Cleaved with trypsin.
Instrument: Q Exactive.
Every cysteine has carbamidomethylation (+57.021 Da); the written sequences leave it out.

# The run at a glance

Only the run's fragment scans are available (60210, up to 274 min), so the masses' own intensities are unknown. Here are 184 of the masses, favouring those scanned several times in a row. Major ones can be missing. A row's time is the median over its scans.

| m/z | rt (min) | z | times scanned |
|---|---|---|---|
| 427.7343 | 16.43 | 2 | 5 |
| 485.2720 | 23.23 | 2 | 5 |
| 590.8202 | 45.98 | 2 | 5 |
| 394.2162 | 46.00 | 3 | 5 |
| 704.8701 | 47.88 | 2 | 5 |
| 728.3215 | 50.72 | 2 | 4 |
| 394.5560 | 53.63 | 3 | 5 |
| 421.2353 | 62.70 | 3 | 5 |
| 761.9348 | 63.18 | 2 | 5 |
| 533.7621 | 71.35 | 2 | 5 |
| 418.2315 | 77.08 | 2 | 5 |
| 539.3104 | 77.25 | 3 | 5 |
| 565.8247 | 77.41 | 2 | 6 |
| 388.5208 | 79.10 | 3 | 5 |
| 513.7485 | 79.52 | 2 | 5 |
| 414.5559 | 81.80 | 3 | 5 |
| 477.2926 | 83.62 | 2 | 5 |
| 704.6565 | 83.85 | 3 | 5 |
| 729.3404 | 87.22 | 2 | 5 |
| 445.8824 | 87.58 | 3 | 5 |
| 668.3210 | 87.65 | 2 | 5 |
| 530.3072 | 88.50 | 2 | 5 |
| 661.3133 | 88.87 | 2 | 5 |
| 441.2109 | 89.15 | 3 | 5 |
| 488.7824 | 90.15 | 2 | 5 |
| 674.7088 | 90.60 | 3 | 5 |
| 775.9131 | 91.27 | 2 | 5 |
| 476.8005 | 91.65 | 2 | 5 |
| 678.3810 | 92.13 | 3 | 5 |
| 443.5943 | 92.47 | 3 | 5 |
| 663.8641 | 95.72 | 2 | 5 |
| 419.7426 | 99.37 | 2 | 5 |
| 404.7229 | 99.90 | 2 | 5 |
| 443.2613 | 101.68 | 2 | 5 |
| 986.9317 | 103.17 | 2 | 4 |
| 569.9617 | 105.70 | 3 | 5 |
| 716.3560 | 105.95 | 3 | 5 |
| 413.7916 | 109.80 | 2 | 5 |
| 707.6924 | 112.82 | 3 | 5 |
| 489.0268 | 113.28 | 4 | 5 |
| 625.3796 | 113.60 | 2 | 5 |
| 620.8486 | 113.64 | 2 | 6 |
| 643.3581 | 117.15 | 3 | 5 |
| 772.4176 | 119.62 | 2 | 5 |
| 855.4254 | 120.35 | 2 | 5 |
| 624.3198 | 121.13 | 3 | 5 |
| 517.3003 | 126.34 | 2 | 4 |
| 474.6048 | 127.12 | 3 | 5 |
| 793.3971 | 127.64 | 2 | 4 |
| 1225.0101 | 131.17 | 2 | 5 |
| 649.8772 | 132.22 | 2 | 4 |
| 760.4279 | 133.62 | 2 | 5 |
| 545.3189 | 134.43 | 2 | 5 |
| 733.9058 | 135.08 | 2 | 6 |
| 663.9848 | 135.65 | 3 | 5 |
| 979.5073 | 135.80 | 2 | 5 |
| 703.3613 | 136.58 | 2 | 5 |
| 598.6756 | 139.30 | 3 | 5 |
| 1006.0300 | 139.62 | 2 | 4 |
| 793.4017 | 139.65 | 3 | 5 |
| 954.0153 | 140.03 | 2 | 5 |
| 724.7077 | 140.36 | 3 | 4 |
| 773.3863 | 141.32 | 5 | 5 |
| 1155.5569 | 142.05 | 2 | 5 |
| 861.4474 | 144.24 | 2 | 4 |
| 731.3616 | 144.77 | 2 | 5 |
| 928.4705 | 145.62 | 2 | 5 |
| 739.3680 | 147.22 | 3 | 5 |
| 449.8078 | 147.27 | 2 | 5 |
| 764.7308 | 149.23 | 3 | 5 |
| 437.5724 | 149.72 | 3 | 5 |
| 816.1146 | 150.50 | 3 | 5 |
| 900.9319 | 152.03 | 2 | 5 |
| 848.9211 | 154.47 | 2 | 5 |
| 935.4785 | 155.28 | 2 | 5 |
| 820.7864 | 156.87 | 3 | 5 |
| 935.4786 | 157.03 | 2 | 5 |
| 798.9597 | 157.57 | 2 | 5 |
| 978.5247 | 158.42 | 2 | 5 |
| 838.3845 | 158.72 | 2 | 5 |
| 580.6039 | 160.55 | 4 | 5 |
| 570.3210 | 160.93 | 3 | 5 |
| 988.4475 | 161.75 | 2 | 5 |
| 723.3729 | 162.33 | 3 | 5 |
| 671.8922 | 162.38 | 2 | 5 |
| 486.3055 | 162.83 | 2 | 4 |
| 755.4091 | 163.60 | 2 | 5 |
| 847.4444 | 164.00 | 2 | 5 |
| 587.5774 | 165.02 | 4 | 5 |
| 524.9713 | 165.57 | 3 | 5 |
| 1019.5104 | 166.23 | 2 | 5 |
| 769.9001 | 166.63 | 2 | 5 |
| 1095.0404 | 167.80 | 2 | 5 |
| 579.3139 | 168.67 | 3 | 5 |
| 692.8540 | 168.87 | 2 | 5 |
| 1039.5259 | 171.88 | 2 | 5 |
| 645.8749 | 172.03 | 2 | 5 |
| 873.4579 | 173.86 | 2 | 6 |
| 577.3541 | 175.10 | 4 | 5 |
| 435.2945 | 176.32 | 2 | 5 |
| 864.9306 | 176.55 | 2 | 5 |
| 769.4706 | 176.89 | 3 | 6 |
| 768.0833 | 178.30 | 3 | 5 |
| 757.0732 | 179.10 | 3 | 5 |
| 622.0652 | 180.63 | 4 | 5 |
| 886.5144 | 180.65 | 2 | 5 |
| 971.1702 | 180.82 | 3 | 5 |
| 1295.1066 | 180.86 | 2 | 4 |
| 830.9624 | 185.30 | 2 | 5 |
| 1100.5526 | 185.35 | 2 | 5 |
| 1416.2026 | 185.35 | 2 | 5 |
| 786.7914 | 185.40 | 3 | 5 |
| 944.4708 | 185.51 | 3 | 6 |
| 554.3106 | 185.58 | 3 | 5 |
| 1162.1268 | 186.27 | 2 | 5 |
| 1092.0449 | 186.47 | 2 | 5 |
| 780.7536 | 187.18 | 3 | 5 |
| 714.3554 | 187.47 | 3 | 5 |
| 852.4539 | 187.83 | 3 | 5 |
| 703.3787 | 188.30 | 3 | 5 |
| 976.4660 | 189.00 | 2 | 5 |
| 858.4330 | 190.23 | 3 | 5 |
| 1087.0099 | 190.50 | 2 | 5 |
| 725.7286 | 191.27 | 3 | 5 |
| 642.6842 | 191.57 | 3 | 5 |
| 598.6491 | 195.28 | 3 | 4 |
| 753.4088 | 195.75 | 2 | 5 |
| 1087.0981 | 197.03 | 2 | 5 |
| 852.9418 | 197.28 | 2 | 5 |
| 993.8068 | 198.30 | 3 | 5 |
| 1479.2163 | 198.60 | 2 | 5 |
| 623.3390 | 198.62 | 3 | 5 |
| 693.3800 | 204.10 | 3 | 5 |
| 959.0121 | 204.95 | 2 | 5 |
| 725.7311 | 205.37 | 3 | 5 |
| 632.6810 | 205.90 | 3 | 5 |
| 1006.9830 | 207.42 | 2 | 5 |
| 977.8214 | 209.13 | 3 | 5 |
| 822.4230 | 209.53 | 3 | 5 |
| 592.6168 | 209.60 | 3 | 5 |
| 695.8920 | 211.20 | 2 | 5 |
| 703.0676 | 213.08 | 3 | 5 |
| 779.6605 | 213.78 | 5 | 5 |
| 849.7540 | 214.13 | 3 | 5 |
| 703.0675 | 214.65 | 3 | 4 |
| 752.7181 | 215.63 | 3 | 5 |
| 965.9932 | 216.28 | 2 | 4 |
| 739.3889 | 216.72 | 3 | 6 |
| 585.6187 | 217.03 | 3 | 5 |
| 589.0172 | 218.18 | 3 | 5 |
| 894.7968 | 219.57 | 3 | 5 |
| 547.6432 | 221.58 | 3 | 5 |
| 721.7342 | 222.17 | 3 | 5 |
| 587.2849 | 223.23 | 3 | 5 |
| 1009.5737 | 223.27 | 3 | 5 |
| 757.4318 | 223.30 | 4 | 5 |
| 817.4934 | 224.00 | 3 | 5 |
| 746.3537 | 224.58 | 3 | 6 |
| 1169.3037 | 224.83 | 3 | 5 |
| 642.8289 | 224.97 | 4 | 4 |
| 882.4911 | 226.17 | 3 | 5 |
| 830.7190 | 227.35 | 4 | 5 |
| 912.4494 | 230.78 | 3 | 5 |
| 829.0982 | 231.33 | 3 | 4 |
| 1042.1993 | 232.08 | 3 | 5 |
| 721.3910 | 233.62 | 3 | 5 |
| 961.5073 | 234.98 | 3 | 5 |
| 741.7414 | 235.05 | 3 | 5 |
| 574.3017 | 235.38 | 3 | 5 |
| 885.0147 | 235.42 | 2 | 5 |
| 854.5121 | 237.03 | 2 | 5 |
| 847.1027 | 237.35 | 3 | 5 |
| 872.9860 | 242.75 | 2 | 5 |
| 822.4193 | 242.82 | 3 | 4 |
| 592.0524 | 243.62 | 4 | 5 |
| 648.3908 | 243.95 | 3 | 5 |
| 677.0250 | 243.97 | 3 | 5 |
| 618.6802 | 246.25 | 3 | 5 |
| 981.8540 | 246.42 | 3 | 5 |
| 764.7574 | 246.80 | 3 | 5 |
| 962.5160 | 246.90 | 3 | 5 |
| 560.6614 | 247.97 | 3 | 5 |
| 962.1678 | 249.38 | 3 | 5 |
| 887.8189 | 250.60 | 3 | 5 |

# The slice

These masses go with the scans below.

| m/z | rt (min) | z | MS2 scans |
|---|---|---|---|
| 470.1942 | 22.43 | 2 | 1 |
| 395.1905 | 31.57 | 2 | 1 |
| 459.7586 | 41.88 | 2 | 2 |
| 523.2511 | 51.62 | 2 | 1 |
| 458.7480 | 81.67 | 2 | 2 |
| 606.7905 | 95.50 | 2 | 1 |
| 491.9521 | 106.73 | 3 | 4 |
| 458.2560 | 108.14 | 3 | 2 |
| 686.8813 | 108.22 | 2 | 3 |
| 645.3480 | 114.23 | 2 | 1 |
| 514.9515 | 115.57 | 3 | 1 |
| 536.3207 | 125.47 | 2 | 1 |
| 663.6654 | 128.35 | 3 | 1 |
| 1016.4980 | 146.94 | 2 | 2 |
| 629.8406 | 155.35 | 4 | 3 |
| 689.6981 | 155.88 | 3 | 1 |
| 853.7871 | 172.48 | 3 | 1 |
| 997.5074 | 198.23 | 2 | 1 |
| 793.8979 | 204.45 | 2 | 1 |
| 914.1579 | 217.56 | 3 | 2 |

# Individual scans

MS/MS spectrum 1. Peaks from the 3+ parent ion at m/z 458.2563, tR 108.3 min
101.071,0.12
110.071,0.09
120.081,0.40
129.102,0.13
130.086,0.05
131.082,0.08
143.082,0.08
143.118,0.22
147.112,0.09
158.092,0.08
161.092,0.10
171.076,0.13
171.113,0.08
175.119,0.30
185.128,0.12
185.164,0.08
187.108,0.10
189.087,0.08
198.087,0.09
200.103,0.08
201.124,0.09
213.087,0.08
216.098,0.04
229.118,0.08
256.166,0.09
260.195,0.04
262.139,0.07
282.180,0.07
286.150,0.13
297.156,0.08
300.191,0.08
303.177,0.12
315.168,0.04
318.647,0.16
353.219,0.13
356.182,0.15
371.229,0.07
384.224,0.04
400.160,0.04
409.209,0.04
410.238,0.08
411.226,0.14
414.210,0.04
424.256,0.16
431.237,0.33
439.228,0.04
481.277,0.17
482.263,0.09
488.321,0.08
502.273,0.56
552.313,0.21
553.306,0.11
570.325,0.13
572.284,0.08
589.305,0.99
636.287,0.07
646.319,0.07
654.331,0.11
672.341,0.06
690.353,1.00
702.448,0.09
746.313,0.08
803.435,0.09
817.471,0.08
Best hit: QSVLAAITSAQQR
Posterior probability: 99%
Peak annotations:
101.071,a1
143.082,int(AA)
158.092,y1-NH3
161.092,int(TS-CO)
171.076,int(TS-H2O)
175.119,y1
185.128,int(LA)
187.108,int(SV)
189.087,int(TS)
198.087,b2-H2O
200.103,int(AQ)
216.098,b2
256.166,int(LAA)
282.180,int(SVL-H2O)
286.150,y2-NH3
297.156,b3-H2O
300.191,int(SVL)
303.177,y2
315.168,b3
371.229,int(SVLA)
410.238,b4-H2O
411.226,b4-NH3
414.210,y3-NH3
431.237,y3
481.277,b5-H2O
482.263,b5-NH3
502.273,y4
552.313,b6-H2O
570.325,b6
572.284,y5-NH3
589.305,y5
672.341,y6-H2O
690.353,y6
803.435,y7

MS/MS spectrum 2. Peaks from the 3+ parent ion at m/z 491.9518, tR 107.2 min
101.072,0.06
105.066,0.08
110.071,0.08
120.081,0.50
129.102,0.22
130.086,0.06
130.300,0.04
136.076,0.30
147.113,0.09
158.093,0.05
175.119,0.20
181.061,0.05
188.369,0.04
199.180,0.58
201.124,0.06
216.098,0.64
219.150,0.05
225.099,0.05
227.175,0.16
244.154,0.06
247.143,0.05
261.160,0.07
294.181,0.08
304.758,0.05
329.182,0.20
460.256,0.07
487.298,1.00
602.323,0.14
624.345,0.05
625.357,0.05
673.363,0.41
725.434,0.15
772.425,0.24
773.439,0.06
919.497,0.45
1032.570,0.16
Best hit: LLSQIFVADPSKR
Posterior probability: 99%
Peak annotations:
101.072,Q immonium
120.081,F immonium
158.093,y1-NH3
175.119,y1
199.180,a2
201.124,int(LS)
216.098,int(SQ)
219.150,int(FV-CO)
227.175,b2
244.154,y4²⁺
247.143,int(FV)
261.160,int(IF)
329.182,int(LSQ)
460.256,y8²⁺
487.298,y4
602.323,y5
624.345,y11²⁺
673.363,y6
772.425,y7
919.497,y8
1032.570,y9

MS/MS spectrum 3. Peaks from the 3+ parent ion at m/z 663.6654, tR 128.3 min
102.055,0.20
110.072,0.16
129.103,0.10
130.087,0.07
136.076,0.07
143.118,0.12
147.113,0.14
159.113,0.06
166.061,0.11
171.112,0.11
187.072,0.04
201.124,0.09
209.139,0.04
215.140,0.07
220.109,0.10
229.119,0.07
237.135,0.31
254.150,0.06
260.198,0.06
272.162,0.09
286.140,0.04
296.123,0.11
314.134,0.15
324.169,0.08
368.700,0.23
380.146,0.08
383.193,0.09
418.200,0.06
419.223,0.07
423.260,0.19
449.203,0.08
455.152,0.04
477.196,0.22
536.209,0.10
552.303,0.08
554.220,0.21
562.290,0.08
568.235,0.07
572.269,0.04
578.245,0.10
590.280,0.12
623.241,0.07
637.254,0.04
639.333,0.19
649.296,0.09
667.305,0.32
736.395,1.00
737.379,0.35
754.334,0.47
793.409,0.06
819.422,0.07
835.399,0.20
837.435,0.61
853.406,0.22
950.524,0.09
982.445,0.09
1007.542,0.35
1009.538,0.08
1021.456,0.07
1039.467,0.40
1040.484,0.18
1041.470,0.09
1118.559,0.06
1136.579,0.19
Best hit: VHSDDLSVEGITPSEYLK
Posterior probability: 99%
Peak annotations:
102.055,E immonium
110.072,H immonium
129.103,y1-H2O
130.087,y1-NH3
136.076,Y immonium
143.118,int(GI-CO)
147.113,y1
171.112,int(GI)
187.072,int(EG)
201.124,int(LS)
209.139,a2
215.140,int(IT)
229.119,int(DL)
237.135,b2
254.150,int(GIT-H2O)
260.198,y2
272.162,int(GIT)
286.140,int(VEG)
296.123,int(PSE-H2O)
314.134,int(PSE)
324.169,b3
368.700,y6²⁺
380.146,int(SEY)
418.200,b8-H2O²⁺
419.223,y7²⁺
423.260,y3
455.152,int(HSDD)
477.196,int(PSEY)
536.209,b5-H2O
552.303,y4
554.220,b5
590.280,int(PSEYL)
639.333,y5
649.296,b6-H2O
667.305,b6
736.395,y6
754.334,b7
819.422,y7-H2O
835.399,b8-H2O
837.435,y7
853.406,b8
950.524,y8
982.445,b9
1007.542,y9
1021.456,b10-H2O
1039.467,b10
1118.559,y10-H2O
1136.579,y10

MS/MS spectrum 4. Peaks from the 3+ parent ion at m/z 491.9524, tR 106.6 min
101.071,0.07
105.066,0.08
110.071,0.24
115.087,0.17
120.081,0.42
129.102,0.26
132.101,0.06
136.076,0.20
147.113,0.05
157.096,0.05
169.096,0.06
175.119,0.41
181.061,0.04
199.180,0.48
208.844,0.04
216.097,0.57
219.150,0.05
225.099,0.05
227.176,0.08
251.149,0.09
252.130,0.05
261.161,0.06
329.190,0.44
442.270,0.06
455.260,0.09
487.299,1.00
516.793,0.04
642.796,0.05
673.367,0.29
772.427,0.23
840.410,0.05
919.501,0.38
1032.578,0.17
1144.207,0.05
Same precursor as scan 2. Shared peaks include scan 2's b2, y1, y4, y6, y7, y8 and y9.
Best hit: LLSQIFVADPSKR
Posterior probability: 99%
Peak annotations:
101.071,Q immonium
120.081,F immonium
175.119,y1
199.180,a2
216.097,int(SQ)
227.176,b2
261.161,int(IF)
442.270,b4
487.299,y4
516.793,y9²⁺
673.367,y6
772.427,y7
919.501,y8
1032.578,y9

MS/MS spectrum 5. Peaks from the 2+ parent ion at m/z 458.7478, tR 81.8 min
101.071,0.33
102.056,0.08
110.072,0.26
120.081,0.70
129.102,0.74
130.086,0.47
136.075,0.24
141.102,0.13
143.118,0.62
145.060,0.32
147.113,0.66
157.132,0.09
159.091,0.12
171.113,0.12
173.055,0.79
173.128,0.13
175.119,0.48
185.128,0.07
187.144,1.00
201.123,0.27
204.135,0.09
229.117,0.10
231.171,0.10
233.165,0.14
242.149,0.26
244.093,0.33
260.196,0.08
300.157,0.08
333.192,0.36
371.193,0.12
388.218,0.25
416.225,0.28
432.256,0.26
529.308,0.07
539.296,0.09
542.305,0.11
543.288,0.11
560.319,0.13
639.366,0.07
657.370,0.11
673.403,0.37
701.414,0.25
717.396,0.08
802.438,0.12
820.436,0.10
Best hit: DGALQVWK
Posterior probability: 95%
Peak annotations:
101.071,Q immonium
129.102,y1-H2O
130.086,y1-NH3
145.060,a2
147.113,y1
159.091,W immonium
173.055,b2
242.149,int(GAL)
244.093,b3
333.192,y2
432.256,y3
542.305,y4-H2O
543.288,y4-NH3
560.319,y4
673.403,y5

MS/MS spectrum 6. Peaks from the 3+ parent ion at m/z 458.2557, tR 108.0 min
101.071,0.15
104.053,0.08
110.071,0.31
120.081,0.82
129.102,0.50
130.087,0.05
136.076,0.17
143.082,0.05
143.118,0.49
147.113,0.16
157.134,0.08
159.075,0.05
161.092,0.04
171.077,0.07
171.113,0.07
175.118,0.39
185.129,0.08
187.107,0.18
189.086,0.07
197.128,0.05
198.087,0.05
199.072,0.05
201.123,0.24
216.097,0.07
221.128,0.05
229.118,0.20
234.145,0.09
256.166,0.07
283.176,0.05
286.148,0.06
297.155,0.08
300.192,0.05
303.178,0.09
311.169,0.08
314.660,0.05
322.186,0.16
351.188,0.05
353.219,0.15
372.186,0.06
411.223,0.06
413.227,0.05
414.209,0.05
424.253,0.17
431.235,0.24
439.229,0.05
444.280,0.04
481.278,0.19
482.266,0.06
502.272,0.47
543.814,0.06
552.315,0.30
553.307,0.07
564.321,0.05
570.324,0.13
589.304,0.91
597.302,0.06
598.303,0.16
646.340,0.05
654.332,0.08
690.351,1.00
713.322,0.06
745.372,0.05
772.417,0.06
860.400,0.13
Same precursor as scan 1 and at about the same time. Recurring here: scan 1's b2, b6, y1, y2, y3, y4, y5 and y6.
Best hit: QSVLAAITSAQQR
Posterior probability: 99%
Peak annotations:
101.071,a1
143.082,int(AA)
157.134,int(LA-CO)
159.075,int(SA)
161.092,int(TS-CO)
171.077,int(TS-H2O)
175.118,y1
185.129,int(LA)
187.107,int(SV)
189.086,int(TS)
198.087,b2-H2O
199.072,b2-NH3
216.097,b2
256.166,int(LAA)
286.148,y2-NH3
297.155,b3-H2O
300.192,int(SVL)
303.178,y2
411.223,b4-NH3
413.227,y3-H2O
414.209,y3-NH3
431.235,y3
481.278,b5-H2O
502.272,y4
552.315,b6-H2O
570.324,b6
589.304,y5
690.351,y6

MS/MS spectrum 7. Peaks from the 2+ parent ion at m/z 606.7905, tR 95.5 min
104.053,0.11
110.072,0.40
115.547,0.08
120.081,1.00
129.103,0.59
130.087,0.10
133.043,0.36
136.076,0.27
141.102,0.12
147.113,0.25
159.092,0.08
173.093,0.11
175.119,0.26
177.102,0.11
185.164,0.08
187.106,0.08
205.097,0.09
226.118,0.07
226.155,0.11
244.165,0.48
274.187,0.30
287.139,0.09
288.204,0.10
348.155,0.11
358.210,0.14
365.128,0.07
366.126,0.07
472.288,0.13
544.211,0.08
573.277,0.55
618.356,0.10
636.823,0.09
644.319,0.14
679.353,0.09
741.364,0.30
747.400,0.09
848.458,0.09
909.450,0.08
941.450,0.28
Best hit: FGCTEFLNPK
Posterior probability: 99%
Peak annotations:
120.081,F immonium
129.103,y1-H2O
130.087,y1-NH3
133.043,C(cam) immonium
147.113,y1
177.102,a2
205.097,b2
226.155,y2-H2O
244.165,y2
358.210,y3
365.128,b3
618.356,y5
747.400,y6
848.458,y7

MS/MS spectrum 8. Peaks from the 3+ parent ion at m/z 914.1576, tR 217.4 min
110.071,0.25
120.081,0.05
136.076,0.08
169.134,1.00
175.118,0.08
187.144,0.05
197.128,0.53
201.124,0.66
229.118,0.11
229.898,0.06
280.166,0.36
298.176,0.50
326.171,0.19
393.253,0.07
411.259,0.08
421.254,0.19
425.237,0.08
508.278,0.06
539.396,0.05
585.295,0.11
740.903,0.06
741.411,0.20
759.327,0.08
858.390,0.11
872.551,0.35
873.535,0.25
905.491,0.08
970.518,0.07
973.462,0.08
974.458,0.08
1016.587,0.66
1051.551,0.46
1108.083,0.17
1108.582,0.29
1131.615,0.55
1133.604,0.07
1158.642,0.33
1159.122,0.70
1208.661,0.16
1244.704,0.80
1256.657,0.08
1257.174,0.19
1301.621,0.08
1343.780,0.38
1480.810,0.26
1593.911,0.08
Best hit: DLPVTIYESELHVIDGSPQLIFVR
Posterior probability: 99%
Peak annotations:
110.071,H immonium
120.081,F immonium
136.076,Y immonium
169.134,int(PV-CO)
175.118,y1
197.128,int(PV)
201.124,a2
229.118,b2
298.176,a3
326.171,b3
411.259,int(LPVT)
421.254,y3
425.237,b4
508.278,b5-H2O
740.903,y13²⁺
872.551,y7
905.491,y16²⁺
1016.587,y9
1051.551,y18²⁺
1108.083,y19²⁺
1108.582,y19²⁺ M+1
1131.615,y10
1244.704,y11
1256.657,y22²⁺
1343.780,y12
1480.810,y13
1593.911,y14

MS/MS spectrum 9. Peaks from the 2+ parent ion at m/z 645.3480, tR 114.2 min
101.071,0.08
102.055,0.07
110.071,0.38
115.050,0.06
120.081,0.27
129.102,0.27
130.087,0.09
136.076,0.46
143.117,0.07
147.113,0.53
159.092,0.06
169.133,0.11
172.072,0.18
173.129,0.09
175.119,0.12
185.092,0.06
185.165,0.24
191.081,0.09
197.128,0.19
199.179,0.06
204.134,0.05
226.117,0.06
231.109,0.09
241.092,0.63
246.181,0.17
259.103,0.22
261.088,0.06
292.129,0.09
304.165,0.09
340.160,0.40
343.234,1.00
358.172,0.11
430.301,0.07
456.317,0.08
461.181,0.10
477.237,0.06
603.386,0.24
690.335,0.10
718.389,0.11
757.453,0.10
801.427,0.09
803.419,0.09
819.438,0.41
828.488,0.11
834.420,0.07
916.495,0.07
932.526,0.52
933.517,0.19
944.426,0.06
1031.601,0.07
Best hit: [Carbamyl]-AGSVLTCQAIVK
Posterior probability: 85%
Peak annotations:
101.071,Q immonium
115.050,b1
129.102,y1-H2O
130.087,y1-NH3
147.113,y1
172.072,b2
231.109,a3
241.092,b3-H2O
246.181,y2
259.103,b3
340.160,b4-H2O
358.172,b4
430.301,y4
461.181,int(TCQA)
718.389,y6
801.427,y7-H2O
819.438,y7
932.526,y8
1031.601,y9

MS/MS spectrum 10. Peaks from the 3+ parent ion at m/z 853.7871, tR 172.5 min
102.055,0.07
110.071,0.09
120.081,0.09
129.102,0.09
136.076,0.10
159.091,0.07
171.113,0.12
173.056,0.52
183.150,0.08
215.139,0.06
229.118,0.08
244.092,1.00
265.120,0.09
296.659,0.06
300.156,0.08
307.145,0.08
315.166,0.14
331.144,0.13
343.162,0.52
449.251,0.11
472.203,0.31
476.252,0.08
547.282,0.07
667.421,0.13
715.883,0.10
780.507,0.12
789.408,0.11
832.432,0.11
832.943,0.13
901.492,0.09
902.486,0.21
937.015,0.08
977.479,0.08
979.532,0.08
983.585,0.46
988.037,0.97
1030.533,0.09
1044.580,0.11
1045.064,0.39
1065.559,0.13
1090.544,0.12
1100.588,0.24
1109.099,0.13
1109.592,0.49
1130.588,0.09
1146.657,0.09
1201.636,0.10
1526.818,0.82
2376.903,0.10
Best hit: [Carbamyl]-EAVELPLTHPELYEDIGIRPPK
Posterior probability: 90%
Peak annotations:
102.055,E immonium
110.071,H immonium
129.102,y1-H2O
136.076,Y immonium
171.113,y3²⁺
173.056,b1
215.139,int(LT)
229.118,int(VE)
244.092,b2
300.156,int(AVE)
315.166,a3
343.162,b3
449.251,int(PLTH)
472.203,b4
667.421,y6
780.507,y7
979.532,y17-NH3²⁺
988.037,y17²⁺
1044.580,y18²⁺
1100.588,y19-NH3²⁺
1109.099,y19²⁺
1130.588,b10
1526.818,y13

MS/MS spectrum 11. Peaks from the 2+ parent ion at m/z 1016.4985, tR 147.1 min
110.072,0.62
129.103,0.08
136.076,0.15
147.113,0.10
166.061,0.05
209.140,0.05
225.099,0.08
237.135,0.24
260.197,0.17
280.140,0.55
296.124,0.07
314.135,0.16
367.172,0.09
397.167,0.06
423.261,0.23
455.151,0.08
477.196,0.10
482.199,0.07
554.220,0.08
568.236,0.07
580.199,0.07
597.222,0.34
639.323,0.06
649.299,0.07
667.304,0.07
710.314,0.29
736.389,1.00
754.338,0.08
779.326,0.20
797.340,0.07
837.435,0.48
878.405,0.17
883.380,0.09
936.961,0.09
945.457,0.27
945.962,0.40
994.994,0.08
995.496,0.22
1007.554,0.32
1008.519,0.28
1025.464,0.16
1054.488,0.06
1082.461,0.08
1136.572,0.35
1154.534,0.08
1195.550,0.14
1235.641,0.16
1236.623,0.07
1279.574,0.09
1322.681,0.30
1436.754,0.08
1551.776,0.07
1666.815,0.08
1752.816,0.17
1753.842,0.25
Against scan 3, this peptide measures about 43.01 Da heavier. Recurring here: that scan's y1, y2, y3, y5, y6, y7, y9 and y10. Shifted by that mass: that scan's b2 to 280.140, b3 to 367.172, b5 to 597.222, b6 to 710.314, b7 to 797.340.
Best hit: [Carbamyl]-VHSDDLSVEGITPSEYLK
Posterior probability: 90%
Peak annotations:
110.072,H immonium
129.103,y1-H2O
136.076,Y immonium
147.113,y1
225.099,int(HS)
260.197,y2
280.140,b2
296.124,int(PSE-H2O)
314.135,int(PSE)
367.172,b3
423.261,y3
455.151,int(HSDD)
477.196,int(PSEY)
482.199,b4
597.222,b5
639.323,y5
710.314,b6
736.389,y6
779.326,b7-H2O
797.340,b7
837.435,y7
878.405,b8-H2O
936.961,y17-NH3²⁺
945.457,y17²⁺
945.962,y17²⁺ M+1
1007.554,y9
1025.464,b9
1082.461,b10
1136.572,y10
1195.550,b11
1235.641,y11
1322.681,y12

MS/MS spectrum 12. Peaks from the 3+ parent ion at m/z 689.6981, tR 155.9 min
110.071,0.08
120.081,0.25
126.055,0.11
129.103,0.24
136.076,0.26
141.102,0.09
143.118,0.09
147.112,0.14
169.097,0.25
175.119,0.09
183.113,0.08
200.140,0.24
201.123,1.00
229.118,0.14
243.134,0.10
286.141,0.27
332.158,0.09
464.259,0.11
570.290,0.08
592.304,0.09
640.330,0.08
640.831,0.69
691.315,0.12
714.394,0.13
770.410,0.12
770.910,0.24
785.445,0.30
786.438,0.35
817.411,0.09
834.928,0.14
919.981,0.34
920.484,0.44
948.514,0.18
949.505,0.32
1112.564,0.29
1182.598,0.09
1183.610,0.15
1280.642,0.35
Best hit: unidentified

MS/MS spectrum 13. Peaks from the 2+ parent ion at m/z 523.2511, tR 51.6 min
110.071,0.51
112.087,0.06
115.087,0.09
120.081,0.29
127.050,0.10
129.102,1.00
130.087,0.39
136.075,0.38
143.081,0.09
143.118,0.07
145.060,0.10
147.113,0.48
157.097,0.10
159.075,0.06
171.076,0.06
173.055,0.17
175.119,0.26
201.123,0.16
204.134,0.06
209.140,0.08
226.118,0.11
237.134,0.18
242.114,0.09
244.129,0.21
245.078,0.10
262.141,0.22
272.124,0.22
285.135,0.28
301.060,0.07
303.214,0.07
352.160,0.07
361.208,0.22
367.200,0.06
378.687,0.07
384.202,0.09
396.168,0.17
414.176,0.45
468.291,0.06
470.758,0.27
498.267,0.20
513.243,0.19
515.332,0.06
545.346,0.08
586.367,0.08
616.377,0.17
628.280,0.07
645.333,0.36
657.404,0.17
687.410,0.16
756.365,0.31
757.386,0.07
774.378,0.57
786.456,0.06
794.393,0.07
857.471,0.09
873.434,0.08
Best hit: DGVEFHVDK
Posterior probability: 99%
Peak annotations:
110.071,H immonium
120.081,F immonium
129.102,y1-H2O
130.087,y1-NH3
145.060,a2
147.113,y1
157.097,int(GV)
173.055,b2
209.140,int(HV-CO)
237.134,int(HV)
244.129,a3
262.141,y2
272.124,b3
285.135,int(FH)
352.160,int(HVD)
361.208,y3
378.687,y6-H2O²⁺
384.202,int(FHV)
396.168,int(EFH-H2O)
414.176,int(EFH)
498.267,y4
513.243,int(VEFH)
645.333,y5
756.365,y6-H2O
774.378,y6

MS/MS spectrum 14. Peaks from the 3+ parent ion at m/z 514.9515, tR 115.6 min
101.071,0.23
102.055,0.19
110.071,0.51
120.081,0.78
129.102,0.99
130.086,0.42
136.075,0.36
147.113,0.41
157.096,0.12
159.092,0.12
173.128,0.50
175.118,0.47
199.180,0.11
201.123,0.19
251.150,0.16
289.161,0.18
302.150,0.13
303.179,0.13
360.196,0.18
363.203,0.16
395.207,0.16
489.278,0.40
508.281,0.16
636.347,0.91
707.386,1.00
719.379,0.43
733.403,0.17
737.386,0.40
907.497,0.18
Best hit: HIGSLQTVAFSIGGR
Posterior probability: 99%
Peak annotations:
101.071,Q immonium
110.071,H immonium
120.081,F immonium
173.128,int(SL-CO)
175.118,y1
201.123,int(SL)
251.150,b2
289.161,y3
360.196,b7-H2O²⁺
395.207,b4
489.278,y5
508.281,b5
636.347,b6
707.386,y7
719.379,b7-H2O
737.386,b7
907.497,b9

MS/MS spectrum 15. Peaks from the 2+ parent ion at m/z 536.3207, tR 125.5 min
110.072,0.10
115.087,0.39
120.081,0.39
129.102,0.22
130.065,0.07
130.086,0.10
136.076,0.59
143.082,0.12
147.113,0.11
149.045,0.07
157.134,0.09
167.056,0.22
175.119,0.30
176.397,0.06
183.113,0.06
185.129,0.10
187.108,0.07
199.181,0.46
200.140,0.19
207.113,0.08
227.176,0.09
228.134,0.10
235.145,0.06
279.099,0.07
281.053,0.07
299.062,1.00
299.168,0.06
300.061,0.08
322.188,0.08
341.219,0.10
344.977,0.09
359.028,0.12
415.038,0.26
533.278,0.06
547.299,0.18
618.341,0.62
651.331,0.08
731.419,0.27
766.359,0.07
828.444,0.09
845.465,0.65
Best hit: LLNIAMQLR
Posterior probability: 99%
Peak annotations:
175.119,y1
199.181,a2
227.176,b2
341.219,b3
547.299,y4
618.341,y5
731.419,y6
828.444,y7-NH3
845.465,y7

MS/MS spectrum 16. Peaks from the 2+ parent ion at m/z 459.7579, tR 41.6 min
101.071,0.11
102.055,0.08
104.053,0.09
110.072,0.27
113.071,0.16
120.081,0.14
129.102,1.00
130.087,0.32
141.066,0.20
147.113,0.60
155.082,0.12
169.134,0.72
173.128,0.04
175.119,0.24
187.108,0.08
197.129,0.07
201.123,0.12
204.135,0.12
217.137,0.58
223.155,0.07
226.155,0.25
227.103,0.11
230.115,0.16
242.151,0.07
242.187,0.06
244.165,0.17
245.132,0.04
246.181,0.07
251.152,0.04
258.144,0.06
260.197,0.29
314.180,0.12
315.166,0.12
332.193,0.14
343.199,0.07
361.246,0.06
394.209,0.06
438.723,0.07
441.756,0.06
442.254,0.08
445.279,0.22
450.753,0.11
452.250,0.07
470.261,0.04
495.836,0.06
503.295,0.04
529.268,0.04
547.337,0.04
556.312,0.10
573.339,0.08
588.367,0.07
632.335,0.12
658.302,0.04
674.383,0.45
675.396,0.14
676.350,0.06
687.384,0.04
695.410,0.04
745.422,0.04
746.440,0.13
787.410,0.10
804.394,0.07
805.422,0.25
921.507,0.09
Best hit: IMTQLQGK
Posterior probability: 99%
Peak annotations:
101.071,Q immonium
104.053,M immonium
129.102,y1-H2O
130.087,y1-NH3
147.113,y1
187.108,y2-NH3
204.135,y2
217.137,a2
245.132,b2
314.180,y3-H2O
315.166,y3-NH3
332.193,y3
343.199,int(TQL)
394.209,y7-H2O²⁺
445.279,y4
450.753,precursor-H2O²⁺
556.312,y5-NH3
573.339,y5
674.383,y6
787.410,y7-H2O
805.422,y7

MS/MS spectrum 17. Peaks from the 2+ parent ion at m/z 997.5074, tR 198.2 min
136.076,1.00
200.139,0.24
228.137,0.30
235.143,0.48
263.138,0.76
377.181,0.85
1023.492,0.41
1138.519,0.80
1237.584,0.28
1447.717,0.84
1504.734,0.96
Best hit: YVNLGPIVDFCVVDLDR
Posterior probability: 90%
Peak annotations:
136.076,Y immonium
235.143,a2
263.138,b2
377.181,b3
1023.492,y8
1138.519,y9
1237.584,y10
1447.717,y12
1504.734,y13

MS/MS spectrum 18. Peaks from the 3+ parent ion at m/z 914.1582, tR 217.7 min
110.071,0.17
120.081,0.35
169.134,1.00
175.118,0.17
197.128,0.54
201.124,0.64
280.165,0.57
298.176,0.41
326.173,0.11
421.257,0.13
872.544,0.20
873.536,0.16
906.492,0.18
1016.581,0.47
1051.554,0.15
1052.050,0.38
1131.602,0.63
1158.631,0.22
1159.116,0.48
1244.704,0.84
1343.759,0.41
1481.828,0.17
The same precursor as scan 8 and at about the same time. The peaks in common include that scan's y1, y3, y7, y9, y10, y11, y12 and y18²⁺.
Best hit: DLPVTIYESELHVIDGSPQLIFVR
Posterior probability: 90%
Peak annotations:
110.071,H immonium
120.081,F immonium
169.134,int(PV-CO)
175.118,y1
197.128,int(PV)
201.124,a2
298.176,a3
326.173,b3
421.257,y3
872.544,y7
1016.581,y9
1051.554,y18²⁺
1131.602,y10
1158.631,y20²⁺
1244.704,y11
1343.759,y12

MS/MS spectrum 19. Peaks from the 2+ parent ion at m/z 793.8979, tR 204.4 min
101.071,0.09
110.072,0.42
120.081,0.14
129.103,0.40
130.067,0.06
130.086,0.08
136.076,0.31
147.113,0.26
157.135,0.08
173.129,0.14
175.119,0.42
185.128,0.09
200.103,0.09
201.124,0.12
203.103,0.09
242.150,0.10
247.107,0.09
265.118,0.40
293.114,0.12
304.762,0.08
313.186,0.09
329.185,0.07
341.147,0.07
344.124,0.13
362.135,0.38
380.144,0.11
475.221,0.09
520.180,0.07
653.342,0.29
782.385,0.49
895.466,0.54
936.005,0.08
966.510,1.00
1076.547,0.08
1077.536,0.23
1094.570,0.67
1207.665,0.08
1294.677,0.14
Best hit: EYSLQALESFMLR
Posterior probability: 99%
Peak annotations:
101.071,Q immonium
120.081,F immonium
136.076,Y immonium
157.135,int(AL-CO)
173.129,int(SL-CO)
175.119,y1
185.128,int(AL)
200.103,int(QA)
201.124,int(SL)
242.150,int(LQ)
265.118,a2
293.114,b2
313.186,int(LQA)
362.135,b3-H2O
380.144,b3
475.221,b4-H2O
653.342,y5
782.385,y6
895.466,y7
966.510,y8
1076.547,y9-H2O
1077.536,y9-NH3
1094.570,y9
1207.665,y10
1294.677,y11

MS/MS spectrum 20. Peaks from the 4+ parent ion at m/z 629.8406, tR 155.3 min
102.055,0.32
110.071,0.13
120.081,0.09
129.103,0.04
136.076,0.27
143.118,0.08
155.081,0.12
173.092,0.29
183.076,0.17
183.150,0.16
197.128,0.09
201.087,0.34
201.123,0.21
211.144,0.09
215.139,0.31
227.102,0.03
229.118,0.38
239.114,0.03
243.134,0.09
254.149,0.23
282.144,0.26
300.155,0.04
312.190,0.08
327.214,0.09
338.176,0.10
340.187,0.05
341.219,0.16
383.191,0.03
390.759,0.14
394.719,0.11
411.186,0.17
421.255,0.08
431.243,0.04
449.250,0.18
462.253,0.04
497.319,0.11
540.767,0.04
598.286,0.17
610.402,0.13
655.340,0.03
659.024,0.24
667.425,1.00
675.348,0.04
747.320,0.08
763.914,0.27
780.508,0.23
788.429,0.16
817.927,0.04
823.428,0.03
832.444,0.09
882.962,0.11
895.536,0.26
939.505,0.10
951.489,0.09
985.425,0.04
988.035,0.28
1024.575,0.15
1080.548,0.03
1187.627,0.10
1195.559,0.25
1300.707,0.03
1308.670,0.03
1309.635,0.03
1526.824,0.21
Compared with scan 10, the neutral mass is about 43.01 Da lighter. The peaks in common include scan 10's y6, y7, y13 and y17²⁺. Shifted by that mass: scan 10's b2 to 201.087, b3 to 300.155.
Best hit: EAVELPLTHPELYEDIGIRPPK
Posterior probability: 99%
Peak annotations:
102.055,a1
110.071,H immonium
129.103,y1-H2O
136.076,Y immonium
173.092,a2
183.076,b2-H2O
183.150,int(LP-CO)
197.128,int(LT-H2O)
201.087,b2
201.123,int(VE-CO)
211.144,int(LP)
215.139,int(LT)
227.102,int(PE)
229.118,int(VE)
239.114,int(TH)
243.134,int(EL)
282.144,b3-H2O
300.155,b3
312.190,int(PLT)
327.214,int(GIR)
340.187,int(ELP)
341.219,y3
390.759,y7²⁺
411.186,b4-H2O
449.250,int(PLTH)
497.319,y4
610.402,y5
659.024,y17³⁺
667.425,y6
675.348,int(PLTHPE)
747.320,int(PELYED)
763.914,y13²⁺
780.508,y7
823.428,y14-H2O²⁺
832.444,y14²⁺
882.962,y15²⁺
895.536,y8
939.505,y16²⁺
988.035,y17²⁺
1024.575,y9
1187.627,y10
1526.824,y13

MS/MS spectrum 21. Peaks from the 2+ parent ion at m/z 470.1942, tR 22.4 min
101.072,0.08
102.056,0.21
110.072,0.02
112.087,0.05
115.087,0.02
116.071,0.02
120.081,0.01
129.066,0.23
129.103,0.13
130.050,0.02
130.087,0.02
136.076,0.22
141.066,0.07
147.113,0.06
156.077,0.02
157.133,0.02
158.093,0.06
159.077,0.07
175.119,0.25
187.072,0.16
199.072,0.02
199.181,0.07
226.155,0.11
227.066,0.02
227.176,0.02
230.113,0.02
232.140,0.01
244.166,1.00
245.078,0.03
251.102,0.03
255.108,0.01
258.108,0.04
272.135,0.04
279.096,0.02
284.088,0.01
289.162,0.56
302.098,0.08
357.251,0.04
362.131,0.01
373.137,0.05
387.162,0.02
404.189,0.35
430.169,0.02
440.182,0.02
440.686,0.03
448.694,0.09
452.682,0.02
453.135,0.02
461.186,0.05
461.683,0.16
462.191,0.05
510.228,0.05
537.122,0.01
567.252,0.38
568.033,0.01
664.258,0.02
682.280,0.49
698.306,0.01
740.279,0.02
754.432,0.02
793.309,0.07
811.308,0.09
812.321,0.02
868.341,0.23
Best hit: AGEDYDGGR
Posterior probability: 99%
Peak annotations:
101.072,a2
102.056,E immonium
112.087,R-NH3 immonium
129.066,b2
136.076,Y immonium
158.093,y1-NH3
159.077,int(GE-CO)
175.119,y1
187.072,int(GE)
227.066,int(ED-H2O)
230.113,a3
232.140,y2
245.078,int(ED)
251.102,int(DY-CO)
258.108,b3
272.135,y3-NH3
279.096,int(DY)
284.088,int(GED-H2O)
289.162,y3
302.098,int(GED)
373.137,b4
387.162,y4-NH3
404.189,y4
461.186,precursor-H2O²⁺
461.683,precursor-NH3²⁺
567.252,y5
682.280,y6
793.309,y7-H2O
868.341,y8

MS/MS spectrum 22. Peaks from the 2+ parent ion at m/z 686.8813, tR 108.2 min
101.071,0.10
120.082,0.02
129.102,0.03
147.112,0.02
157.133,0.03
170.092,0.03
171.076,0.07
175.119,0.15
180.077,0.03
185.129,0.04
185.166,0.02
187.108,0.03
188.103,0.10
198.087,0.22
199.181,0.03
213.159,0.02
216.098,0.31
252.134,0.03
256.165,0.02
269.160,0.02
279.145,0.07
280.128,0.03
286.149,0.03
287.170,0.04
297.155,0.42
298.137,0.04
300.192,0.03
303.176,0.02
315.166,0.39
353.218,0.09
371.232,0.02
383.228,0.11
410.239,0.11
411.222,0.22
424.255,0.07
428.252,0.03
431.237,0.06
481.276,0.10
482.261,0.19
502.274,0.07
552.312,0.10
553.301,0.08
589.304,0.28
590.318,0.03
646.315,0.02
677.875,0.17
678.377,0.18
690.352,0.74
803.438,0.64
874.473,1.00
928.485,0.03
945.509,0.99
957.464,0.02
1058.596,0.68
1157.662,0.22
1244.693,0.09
Same neutral mass as scan 1, in a different charge state and at about the same time. The peaks in common include that scan's b3, y1, y2, y3, y4, y5, y6 and y7.
Best hit: QSVLAAITSAQQR
Posterior probability: 99%
Peak annotations:
101.071,a1
157.133,int(LA-CO)
175.119,y1
185.129,int(LA)
185.166,int(VL-CO)
187.108,int(SV)
188.103,a2
198.087,b2-H2O
213.159,int(VL)
216.098,b2
256.165,int(LAA)
286.149,y2-NH3
287.170,a3
297.155,b3-H2O
298.137,b3-NH3
300.192,int(SVL)
303.176,y2
315.166,b3
410.239,b4-H2O
411.222,b4-NH3
428.252,b4
431.237,y3
481.276,b5-H2O
482.261,b5-NH3
502.274,y4
552.312,b6-H2O
553.301,b6-NH3
589.304,y5
677.875,precursor-H2O²⁺
678.377,precursor-H2O²⁺ M+1
690.352,y6
803.438,y7
874.473,y8
928.485,y9-NH3
945.509,y9
1058.596,y10
1157.662,y11
1244.693,y12

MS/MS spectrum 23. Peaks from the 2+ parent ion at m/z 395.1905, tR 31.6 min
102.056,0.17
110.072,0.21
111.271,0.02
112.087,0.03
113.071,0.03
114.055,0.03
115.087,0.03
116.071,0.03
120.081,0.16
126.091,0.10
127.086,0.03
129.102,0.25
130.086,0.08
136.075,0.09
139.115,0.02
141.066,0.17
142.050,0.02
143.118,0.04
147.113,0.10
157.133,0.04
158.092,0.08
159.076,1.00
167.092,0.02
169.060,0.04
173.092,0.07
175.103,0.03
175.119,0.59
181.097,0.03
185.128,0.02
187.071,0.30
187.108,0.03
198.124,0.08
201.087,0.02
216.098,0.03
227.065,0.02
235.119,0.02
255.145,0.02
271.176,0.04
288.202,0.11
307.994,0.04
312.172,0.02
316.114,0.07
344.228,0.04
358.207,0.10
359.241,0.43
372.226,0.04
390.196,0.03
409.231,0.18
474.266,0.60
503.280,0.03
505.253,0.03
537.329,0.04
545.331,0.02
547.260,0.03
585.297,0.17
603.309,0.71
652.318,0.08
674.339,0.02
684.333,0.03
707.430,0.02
Best hit: DAEDALR
Posterior probability: 50%
Not ruled out: DAEDAIR - 50%
Peak annotations, assuming the first:
102.056,E immonium
112.087,R-NH3 immonium
157.133,int(AL-CO)
158.092,y1-NH3
159.076,a2
169.060,b2-H2O
173.092,int(AE-CO)
175.119,y1
185.128,int(AL)
187.071,b2
201.087,int(AE)
271.176,y2-NH3
288.202,y2
316.114,b3
359.241,y3
474.266,y4
585.297,y5-H2O
603.309,y5
674.339,y6

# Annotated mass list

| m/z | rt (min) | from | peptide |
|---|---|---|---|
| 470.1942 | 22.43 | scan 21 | AGEDYDGGR |
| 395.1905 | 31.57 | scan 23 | DAEDALR (I or L uncertain) |
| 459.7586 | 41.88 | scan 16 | IMTQLQGK |
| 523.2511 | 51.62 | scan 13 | DGVEFHVDK |
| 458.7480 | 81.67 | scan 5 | DGALQVWK |
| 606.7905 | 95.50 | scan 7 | FGCTEFLNPK |
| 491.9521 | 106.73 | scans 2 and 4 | LLSQIFVADPSKR |
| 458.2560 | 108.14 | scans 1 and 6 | QSVLAAITSAQQR |
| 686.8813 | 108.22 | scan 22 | QSVLAAITSAQQR |
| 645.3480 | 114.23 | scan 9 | [Carbamyl]-AGSVLTCQAIVK |
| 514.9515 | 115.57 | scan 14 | HIGSLQTVAFSIGGR |
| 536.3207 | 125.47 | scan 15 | LLNIAMQLR |
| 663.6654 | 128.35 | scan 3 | VHSDDLSVEGITPSEYLK |
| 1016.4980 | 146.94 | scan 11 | [Carbamyl]-VHSDDLSVEGITPSEYLK |
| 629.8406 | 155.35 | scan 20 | EAVELPLTHPELYEDIGIRPPK |
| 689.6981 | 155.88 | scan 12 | unknown |
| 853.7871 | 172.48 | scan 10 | [Carbamyl]-EAVELPLTHPELYEDIGIRPPK |
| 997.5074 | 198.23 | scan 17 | YVNLGPIVDFCVVDLDR |
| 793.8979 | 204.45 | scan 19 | EYSLQALESFMLR |
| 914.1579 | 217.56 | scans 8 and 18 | DLPVTIYESELHVIDGSPQLIFVR |